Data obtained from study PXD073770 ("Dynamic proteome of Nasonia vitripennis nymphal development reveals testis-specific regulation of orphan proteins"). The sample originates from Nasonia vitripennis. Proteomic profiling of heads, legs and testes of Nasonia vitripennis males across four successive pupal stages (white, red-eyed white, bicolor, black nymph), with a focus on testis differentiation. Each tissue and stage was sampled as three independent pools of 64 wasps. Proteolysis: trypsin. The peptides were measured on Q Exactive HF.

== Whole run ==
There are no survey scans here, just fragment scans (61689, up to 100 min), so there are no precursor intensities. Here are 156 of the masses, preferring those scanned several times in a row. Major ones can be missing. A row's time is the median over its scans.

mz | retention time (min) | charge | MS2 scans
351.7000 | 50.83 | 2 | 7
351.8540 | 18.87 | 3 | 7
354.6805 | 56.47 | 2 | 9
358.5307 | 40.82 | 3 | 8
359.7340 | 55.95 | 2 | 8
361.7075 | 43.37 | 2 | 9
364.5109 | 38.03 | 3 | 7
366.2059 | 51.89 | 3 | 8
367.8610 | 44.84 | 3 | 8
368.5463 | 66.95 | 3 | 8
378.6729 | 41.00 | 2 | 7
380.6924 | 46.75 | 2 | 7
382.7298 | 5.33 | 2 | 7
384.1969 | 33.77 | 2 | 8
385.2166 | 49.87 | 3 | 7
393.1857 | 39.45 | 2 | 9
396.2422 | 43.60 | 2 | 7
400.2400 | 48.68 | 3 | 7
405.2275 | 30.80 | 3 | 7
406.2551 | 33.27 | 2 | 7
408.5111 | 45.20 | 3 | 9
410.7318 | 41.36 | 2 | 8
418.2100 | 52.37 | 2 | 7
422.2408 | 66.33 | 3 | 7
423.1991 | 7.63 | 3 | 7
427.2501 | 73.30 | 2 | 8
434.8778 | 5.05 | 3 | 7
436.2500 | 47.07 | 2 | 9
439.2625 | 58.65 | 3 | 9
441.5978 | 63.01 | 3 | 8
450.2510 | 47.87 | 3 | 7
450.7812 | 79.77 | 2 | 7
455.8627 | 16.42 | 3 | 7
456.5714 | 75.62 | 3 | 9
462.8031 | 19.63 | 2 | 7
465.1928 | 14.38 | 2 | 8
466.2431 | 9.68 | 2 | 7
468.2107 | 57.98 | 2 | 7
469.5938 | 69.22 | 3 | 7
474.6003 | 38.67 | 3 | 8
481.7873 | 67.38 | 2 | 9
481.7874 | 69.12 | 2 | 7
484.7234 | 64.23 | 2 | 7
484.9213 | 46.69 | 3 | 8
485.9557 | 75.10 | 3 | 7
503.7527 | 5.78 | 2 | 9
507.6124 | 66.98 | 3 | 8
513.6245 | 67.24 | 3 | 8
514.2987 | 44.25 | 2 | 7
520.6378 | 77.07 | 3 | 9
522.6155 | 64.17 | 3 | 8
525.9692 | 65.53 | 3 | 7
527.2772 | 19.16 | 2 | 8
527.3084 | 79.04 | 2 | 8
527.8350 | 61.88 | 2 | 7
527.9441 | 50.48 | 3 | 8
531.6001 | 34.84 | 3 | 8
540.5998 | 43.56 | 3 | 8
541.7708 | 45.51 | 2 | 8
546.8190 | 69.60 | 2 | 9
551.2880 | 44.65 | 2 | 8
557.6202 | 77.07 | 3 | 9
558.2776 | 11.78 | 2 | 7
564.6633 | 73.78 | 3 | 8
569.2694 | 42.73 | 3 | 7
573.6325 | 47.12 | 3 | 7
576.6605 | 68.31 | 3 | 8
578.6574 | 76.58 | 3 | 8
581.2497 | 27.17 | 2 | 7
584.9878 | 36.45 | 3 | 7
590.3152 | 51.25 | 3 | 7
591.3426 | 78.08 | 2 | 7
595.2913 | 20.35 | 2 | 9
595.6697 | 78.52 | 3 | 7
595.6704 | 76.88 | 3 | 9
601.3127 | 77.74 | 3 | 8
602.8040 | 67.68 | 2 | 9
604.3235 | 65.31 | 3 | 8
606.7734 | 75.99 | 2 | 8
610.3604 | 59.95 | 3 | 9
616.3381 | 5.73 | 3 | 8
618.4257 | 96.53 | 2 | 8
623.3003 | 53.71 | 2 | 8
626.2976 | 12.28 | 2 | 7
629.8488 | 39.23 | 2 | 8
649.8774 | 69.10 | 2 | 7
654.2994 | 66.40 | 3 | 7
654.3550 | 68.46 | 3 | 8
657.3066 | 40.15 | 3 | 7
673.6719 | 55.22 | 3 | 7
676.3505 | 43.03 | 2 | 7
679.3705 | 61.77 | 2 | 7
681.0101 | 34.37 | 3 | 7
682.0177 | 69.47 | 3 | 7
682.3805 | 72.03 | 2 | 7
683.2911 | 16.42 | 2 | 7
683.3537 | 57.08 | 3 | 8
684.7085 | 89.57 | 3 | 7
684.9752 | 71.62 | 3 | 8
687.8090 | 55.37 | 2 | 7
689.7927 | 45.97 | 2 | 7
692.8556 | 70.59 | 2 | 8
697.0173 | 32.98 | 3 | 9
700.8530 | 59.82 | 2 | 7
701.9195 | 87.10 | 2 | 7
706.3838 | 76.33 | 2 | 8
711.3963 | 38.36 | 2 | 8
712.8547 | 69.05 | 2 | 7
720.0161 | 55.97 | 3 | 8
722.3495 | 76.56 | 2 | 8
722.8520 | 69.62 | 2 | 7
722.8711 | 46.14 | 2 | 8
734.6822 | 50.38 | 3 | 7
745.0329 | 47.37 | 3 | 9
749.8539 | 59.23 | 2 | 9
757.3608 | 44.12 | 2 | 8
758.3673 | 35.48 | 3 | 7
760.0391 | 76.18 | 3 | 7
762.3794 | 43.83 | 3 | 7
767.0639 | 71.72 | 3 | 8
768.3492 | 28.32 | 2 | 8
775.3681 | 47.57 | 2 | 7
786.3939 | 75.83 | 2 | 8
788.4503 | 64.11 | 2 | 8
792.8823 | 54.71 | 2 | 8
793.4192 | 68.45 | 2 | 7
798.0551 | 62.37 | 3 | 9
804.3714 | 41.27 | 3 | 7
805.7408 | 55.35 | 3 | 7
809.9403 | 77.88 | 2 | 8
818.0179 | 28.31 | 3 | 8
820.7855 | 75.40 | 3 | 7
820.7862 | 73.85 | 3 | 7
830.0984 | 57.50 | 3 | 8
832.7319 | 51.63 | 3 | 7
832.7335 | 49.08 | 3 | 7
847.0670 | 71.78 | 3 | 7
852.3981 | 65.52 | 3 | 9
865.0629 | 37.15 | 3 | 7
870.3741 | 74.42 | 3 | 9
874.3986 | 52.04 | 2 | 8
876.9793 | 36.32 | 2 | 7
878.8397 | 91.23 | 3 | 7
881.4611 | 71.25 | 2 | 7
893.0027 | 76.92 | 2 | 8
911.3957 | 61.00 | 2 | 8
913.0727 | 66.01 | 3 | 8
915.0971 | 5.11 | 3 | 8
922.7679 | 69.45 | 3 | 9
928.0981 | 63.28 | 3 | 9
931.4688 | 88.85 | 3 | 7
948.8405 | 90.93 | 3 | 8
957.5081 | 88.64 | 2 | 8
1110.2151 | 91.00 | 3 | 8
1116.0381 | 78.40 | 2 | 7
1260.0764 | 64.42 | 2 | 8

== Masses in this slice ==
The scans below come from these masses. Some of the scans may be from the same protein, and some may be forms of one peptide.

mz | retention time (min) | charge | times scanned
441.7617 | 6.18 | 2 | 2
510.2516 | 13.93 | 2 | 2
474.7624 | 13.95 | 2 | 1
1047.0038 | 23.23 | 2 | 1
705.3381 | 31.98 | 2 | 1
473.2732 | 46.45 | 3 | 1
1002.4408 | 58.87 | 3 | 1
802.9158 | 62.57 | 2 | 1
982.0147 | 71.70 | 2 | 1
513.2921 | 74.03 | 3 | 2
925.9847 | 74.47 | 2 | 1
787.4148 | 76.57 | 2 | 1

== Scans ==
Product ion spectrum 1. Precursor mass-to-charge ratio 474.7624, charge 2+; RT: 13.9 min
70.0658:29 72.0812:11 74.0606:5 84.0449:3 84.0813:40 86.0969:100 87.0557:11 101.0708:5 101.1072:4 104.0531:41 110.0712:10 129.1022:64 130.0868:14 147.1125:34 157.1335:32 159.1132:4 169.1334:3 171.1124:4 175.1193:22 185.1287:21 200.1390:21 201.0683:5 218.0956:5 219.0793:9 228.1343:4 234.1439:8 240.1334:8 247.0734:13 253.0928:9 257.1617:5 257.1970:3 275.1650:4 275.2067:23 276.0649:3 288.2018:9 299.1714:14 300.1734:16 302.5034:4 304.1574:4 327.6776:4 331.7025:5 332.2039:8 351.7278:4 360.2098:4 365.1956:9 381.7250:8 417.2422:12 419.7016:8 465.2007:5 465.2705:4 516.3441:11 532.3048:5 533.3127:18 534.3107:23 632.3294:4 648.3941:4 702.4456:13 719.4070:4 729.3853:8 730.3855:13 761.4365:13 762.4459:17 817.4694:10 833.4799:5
Leading candidate: MDSVIQKK - 99%
From: Dynactin subunit 2 (100122883, A0A7M7PW04)
Peaks accounted for:
72.0812: V immonium
84.0449: Q-NH3 immonium
84.0813: K-NH3 immonium
86.0969: L/I immonium
101.0708: Q immonium
101.1072: K immonium
104.0531: M immonium
129.1022: y1-H2O
130.0868: y1-NH3
147.1125: y1
219.0793: a2
247.0734: b2
257.1970: y2-H2O
275.2067: y2
351.7278: y6^2+
516.3441: y4
702.4456: y6
817.4694: y7

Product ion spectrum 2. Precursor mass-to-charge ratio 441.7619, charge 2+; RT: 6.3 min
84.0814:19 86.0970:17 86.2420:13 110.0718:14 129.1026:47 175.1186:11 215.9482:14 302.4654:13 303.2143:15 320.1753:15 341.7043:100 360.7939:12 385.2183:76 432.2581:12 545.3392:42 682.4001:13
Leading candidate: ISHLEKR - 99%
From: Dynactin subunit 2 (100122883, A0A7M7PW04)
Peaks accounted for:
84.0814: K-NH3 immonium
86.0970: L/I immonium
110.0718: H immonium
175.1186: y1
303.2143: y2
320.1753: b3-H2O
341.7043: y5^2+
385.2183: y6^2+
432.2581: y3
545.3392: y4
682.4001: y5

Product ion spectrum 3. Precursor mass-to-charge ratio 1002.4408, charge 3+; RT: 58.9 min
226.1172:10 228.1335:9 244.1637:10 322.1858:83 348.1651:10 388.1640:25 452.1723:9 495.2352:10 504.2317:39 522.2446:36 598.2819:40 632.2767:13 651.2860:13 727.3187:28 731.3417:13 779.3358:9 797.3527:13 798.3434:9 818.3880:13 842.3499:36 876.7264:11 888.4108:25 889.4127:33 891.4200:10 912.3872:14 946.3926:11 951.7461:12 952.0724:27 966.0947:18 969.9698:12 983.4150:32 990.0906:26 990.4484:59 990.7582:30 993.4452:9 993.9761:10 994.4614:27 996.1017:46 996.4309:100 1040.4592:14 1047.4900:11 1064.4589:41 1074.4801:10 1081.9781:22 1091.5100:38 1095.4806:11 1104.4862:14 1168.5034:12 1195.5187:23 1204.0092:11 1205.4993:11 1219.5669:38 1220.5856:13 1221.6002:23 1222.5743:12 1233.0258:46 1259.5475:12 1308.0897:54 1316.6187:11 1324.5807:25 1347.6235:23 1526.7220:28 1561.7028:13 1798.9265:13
Leading candidate: unidentified

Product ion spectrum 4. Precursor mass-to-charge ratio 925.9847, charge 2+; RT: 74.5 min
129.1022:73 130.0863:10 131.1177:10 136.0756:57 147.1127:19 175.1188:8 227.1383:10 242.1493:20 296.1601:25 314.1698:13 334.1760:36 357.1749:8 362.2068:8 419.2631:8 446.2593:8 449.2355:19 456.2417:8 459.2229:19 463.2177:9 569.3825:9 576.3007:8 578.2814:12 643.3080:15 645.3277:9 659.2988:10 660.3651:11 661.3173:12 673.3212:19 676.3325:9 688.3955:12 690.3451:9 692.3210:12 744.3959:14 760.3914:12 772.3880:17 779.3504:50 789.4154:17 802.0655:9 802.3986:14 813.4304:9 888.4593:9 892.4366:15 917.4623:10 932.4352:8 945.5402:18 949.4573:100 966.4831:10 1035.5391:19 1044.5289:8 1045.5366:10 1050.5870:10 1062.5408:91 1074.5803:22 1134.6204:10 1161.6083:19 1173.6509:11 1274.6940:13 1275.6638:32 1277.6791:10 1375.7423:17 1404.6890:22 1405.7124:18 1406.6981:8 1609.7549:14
Leading candidate: LGYLENVIGISNESNTK - 90%
From: Dynactin subunit 2 (100122883, A0A7M7PW04)
Peaks accounted for:
129.1022: y1-H2O
130.0863: y1-NH3
136.0756: Y immonium
147.1127: y1
334.1760: b3
357.1749: internal LEN
362.2068: y3
449.2355: y4
456.2417: internal LENV
463.2177: internal GYLE
576.3007: b5
578.2814: y5
673.3212: b6-NH3
690.3451: b6
692.3210: y6
772.3880: b7-NH3
779.3504: y7
789.4154: b7
892.4366: y8
917.4623: prec-NH3^2+
932.4352: y9-NH3
949.4573: y9
1044.5289: y10-H2O
1062.5408: y10
1161.6083: y11
1275.6638: y12
1404.6890: y13

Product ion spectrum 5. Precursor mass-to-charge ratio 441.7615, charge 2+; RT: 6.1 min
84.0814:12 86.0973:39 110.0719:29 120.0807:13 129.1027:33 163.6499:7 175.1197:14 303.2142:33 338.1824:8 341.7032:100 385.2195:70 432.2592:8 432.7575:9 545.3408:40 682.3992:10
The same precursor as scan 2 and at about the same time. The peaks in common include scan 2's y1, y2, y3, y4, y5, y5^2+ and y6^2+.
Leading candidate: ISHLEKR - 99%
From: Dynactin subunit 2 (100122883, A0A7M7PW04)
Peaks accounted for:
84.0814: K-NH3 immonium
86.0973: L/I immonium
110.0719: H immonium
175.1197: y1
303.2142: y2
338.1824: b3
341.7032: y5^2+
385.2195: y6^2+
432.2592: y3
432.7575: prec-H2O^2+
545.3408: y4
682.3992: y5

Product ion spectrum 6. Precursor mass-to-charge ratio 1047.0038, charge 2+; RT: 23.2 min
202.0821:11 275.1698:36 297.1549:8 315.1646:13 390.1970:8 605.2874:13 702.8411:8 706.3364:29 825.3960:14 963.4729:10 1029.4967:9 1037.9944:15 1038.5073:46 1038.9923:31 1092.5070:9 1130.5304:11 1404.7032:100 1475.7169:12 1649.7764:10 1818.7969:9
Leading candidate: NSIESSAPSKEASVTSQDGAK - 99%
From: Dynactin subunit 2 (100122883, A0A7M7PW04)
Peaks accounted for:
202.0821: b2
275.1698: y3
297.1549: b3-H2O
315.1646: b3
390.1970: y4
605.2874: y6
702.8411: y14^2+
706.3364: y7
825.3960: y17^2+
963.4729: y10
1037.9944: prec-H2O^2+
1038.5073: prec-NH3^2+
1092.5070: y11
1130.5304: b11
1404.7032: y14
1475.7169: y15
1649.7764: y17

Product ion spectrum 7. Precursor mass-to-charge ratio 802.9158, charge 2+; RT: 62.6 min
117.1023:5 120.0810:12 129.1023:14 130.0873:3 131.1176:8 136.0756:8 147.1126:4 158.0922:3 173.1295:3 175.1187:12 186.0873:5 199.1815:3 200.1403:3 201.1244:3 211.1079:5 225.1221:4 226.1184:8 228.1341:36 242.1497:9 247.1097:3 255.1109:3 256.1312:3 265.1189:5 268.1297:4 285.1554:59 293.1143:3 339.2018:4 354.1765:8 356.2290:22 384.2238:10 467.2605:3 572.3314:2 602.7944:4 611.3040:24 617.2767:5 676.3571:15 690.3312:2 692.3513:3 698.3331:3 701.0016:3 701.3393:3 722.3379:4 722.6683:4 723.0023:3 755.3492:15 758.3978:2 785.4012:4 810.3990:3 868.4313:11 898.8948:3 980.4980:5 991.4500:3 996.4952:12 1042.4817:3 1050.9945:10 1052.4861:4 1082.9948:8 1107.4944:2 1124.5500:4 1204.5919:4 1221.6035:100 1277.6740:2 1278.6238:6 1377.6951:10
Leading candidate: VQGVPQQLGSYIC(cam)R - 99%
From: Uncharacterized protein (100118825, A0A7M7G2V3)
Peaks accounted for:
136.0756: Y immonium
158.0922: y1-NH3
175.1187: y1
186.0873: internal QG
200.1403: a2
211.1079: b2-NH3
226.1184: internal PQ
228.1341: b2
242.1497: internal QL
268.1297: b3-NH3
285.1554: b3
354.1765: internal PQQ
356.2290: a4
384.2238: b4
467.2605: internal PQQL
602.7944: y10-NH3^2+
698.3331: y5
755.3492: y6
868.4313: y7
996.4952: y8
1124.5500: y9
1221.6035: y10
1377.6951: y12

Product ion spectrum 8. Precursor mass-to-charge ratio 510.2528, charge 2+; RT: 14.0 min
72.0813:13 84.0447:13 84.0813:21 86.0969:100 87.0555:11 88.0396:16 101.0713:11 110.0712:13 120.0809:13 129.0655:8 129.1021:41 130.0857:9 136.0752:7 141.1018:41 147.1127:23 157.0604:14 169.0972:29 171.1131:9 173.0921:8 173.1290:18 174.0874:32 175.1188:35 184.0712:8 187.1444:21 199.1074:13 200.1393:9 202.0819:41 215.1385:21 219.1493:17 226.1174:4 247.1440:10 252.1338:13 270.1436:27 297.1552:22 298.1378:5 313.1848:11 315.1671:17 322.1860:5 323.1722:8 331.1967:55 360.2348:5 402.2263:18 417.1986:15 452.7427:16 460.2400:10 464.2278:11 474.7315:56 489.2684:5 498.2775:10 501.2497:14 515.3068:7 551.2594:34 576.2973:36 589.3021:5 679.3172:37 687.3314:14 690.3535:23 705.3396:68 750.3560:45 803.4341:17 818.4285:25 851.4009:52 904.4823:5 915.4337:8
Against scan 6, this peptide measures about 1073.50 Da lighter. Recurring here: scan 6's b2 and b3. Shifted by that mass: that scan's y14 to 331.1967 (y3 here).
Leading candidate: NSIESSAPSK - 99%
From: Dynactin subunit 2 (100122883, A0A7M7PW04)
Peaks accounted for:
84.0447: E-H2O immonium
84.0813: K-NH3 immonium
86.0969: L/I immonium
87.0555: a1
129.1021: y1-H2O
130.0857: y1-NH3
147.1127: y1
174.0874: a2
184.0712: b2-H2O
202.0819: b2
297.1552: b3-H2O
298.1378: b3-NH3
313.1848: y3-H2O
315.1671: b3
331.1967: y3
417.1986: internal SIES
489.2684: y5
501.2497: prec-H2O^2+
576.2973: y6
687.3314: y7-H2O
705.3396: y7
818.4285: y8
Probably mixed in: APTAQSSMAR [z=2] - b2 169.0972, y1 175.1188, b3 270.1436, y4 464.2278, y5 551.2594, y6 679.3172, y7 750.3560, y8 851.4009

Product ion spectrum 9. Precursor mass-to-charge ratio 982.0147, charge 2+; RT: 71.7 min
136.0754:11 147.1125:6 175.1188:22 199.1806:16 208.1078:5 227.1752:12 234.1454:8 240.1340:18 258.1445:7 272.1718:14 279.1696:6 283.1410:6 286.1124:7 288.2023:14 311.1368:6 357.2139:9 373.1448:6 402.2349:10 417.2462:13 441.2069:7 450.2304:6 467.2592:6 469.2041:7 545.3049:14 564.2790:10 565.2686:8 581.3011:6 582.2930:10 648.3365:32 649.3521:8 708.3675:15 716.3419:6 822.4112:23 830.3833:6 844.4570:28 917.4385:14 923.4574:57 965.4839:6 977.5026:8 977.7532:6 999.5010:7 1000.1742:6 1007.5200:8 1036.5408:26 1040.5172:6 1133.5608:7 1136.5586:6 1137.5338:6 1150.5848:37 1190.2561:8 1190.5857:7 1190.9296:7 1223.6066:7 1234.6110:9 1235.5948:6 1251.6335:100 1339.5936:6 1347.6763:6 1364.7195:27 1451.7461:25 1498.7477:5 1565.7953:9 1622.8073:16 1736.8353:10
Leading candidate: LLNGNSITNLTNYQEIR - 99%
From: Dynactin subunit 2 (100122883, A0A7M7PW04)
Peaks accounted for:
136.0754: Y immonium
175.1188: y1
199.1806: a2
227.1752: b2
286.1124: internal NGN
288.2023: y2
373.1448: internal NGNS
417.2462: y3
545.3049: y4
581.3011: b6-H2O
582.2930: b6-NH3
708.3675: y5
822.4112: y6
923.4574: y7
1036.5408: y8
1133.5608: y9-NH3
1150.5848: y9
1234.6110: y10-NH3
1251.6335: y10
1364.7195: y11
1451.7461: y12
1565.7953: y13
1622.8073: y14

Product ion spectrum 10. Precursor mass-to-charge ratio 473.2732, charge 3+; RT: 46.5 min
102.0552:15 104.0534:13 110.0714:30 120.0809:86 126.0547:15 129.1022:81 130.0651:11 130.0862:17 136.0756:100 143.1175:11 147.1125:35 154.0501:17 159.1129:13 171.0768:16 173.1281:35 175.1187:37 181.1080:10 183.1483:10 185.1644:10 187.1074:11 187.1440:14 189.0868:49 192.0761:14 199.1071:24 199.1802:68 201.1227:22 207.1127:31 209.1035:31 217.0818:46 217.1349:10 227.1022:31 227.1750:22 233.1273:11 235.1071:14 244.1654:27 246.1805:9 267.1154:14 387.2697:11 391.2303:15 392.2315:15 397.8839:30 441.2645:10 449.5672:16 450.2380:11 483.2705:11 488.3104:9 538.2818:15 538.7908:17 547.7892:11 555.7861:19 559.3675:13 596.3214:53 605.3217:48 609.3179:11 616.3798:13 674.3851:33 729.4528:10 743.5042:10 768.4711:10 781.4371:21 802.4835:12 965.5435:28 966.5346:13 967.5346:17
Leading candidate: LLPEYKDATIVR - 99%
From: Uncharacterized protein (100118825, A0A7M7G2V3)
Peaks accounted for:
102.0552: E immonium
136.0756: Y immonium
175.1187: y1
199.1802: a2
227.1750: b2
387.2697: y3
397.8839: y10^3+
483.2705: y8^2+
488.3104: y4
538.7908: y9-H2O^2+
547.7892: y9^2+
596.3214: y10^2+
674.3851: y6
802.4835: y7
965.5435: y8

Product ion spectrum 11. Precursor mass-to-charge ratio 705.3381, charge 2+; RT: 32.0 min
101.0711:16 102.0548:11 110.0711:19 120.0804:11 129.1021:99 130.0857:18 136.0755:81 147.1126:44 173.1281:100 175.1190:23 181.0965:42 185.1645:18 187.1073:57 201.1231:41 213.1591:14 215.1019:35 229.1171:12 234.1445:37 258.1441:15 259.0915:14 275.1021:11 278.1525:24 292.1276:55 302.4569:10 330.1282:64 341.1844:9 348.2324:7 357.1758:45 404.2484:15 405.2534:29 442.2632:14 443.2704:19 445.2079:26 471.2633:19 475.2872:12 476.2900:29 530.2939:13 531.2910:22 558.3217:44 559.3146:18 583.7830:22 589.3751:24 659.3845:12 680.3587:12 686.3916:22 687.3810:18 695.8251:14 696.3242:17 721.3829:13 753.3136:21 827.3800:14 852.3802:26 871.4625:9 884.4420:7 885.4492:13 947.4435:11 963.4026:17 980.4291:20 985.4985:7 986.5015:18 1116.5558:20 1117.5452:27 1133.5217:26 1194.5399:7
Leading candidate: YQMTYYPDKAK with an M+2 precursor - 99%
From: Dynactin subunit 2 (100122883, A0A7M7PW04)
Peaks accounted for:
101.0711: Q immonium
129.1021: y1-H2O
130.0857: y1-NH3
136.0755: Y immonium
147.1126: y1
201.1231: y2-NH3
275.1021: b2-NH3
292.1276: b2
558.3217: y5
695.8251: prec-NH3^2+
696.3242: prec-NH3^2+ M+1
721.3829: y6
884.4420: y7
885.4492: y7 M+1
985.4985: y8
986.5015: y8 M+1
1116.5558: y9

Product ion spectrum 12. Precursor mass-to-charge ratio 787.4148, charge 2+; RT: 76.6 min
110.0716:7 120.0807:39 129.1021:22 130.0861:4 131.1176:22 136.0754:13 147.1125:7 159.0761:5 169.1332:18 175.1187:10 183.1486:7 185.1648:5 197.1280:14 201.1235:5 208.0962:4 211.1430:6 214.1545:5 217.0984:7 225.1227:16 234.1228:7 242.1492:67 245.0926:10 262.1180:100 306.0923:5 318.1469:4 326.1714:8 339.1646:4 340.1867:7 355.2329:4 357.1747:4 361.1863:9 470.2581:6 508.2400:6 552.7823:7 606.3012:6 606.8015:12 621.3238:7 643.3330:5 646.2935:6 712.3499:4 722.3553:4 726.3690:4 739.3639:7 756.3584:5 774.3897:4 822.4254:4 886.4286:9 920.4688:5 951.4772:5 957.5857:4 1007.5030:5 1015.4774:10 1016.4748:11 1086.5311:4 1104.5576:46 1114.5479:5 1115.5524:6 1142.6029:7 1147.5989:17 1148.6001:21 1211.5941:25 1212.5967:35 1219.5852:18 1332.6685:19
Leading candidate: LQIDPSGEIIEMTK - 99%
From: Uncharacterized protein (100118825, A0A7M7G2V3)
Peaks accounted for:
129.1021: y1-H2O
130.0861: y1-NH3
147.1125: y1
214.1545: a2
225.1227: b2-NH3
242.1492: b2
326.1714: internal IDP
355.2329: b3
357.1747: internal QID
361.1863: y3-H2O
470.2581: b4
508.2400: y4
552.7823: y10^2+
621.3238: y5
722.3553: y13-NH3^2+
920.4688: y8
1007.5030: y9
1104.5576: y10
1219.5852: y11
1332.6685: y12
Probably mixed in: FNVPVEFGLM(ox)SSTK [z=2] - b2 262.1180, y7 739.3639, y8 886.4286, y9 1015.4774, y10 1114.5479, y11 1211.5941

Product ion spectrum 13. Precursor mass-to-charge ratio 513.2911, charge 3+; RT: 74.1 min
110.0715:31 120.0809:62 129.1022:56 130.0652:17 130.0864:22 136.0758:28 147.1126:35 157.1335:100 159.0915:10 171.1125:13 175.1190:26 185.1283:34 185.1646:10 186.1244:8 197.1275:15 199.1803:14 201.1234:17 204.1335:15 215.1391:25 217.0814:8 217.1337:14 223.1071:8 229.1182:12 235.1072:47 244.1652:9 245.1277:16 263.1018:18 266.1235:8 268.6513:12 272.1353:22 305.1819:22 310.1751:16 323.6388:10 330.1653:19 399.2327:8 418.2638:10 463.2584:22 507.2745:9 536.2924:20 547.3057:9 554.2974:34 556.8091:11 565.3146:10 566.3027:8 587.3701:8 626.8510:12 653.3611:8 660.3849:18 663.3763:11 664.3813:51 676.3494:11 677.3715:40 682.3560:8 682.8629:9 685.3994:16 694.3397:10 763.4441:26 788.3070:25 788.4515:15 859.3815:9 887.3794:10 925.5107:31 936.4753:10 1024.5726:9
Leading candidate: ALTDIVHQIEITGK - 99%
From: Dynactin subunit 2 (100122883, A0A7M7PW04)
Peaks accounted for:
110.0715: H immonium
129.1022: y1-H2O
130.0864: y1-NH3
147.1126: y1
157.1335: a2
185.1283: b2
186.1244: y2-H2O
201.1234: y4-NH3^2+
204.1335: y2
305.1819: y3
330.1653: internal LTD
418.2638: y4
463.2584: y8^2+
547.3057: y5
626.8510: y11^2+
660.3849: y6
677.3715: y12^2+
788.4515: y7
925.5107: y8
1024.5726: y9

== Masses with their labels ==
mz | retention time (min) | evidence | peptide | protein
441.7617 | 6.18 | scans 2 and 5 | ISHLEKR | Dynactin subunit 2 (A0A7M7PW04)
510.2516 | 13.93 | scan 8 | NSIESSAPSK | Dynactin subunit 2 (A0A7M7PW04)
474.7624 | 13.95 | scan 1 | MDSVIQKK | Dynactin subunit 2 (A0A7M7PW04)
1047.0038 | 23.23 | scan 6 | NSIESSAPSKEASVTSQDGAK | Dynactin subunit 2 (A0A7M7PW04)
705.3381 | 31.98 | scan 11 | YQMTYYPDKAK with an M+2 precursor | Dynactin subunit 2 (A0A7M7PW04)
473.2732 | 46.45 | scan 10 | LLPEYKDATIVR | Uncharacterized protein (A0A7M7G2V3)
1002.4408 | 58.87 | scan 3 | unlabelled | -
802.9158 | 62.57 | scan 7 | VQGVPQQLGSYIC(cam)R | Uncharacterized protein (A0A7M7G2V3)
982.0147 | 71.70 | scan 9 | LLNGNSITNLTNYQEIR | Dynactin subunit 2 (A0A7M7PW04)
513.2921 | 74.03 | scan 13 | ALTDIVHQIEITGK | Dynactin subunit 2 (A0A7M7PW04)
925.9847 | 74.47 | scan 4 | LGYLENVIGISNESNTK | Dynactin subunit 2 (A0A7M7PW04)
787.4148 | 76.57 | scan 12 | LQIDPSGEIIEMTK | Uncharacterized protein (A0A7M7G2V3)

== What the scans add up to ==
- Scans 1, 2, 4, 5, 6, 8, 9, 11 and 13: 8 peptides of Dynactin subunit 2 (100122883, A0A7M7PW04). These scans cover residues 129-142, 152-168, 183-203, 209-219, 226-249 and 292-299 of its 404 residues.
- Scans 7, 10 and 12: 3 peptides of Uncharacterized protein (100118825, A0A7M7G2V3). These scans cover residues 66-77, 253-266 and 299-312 of its 370 residues.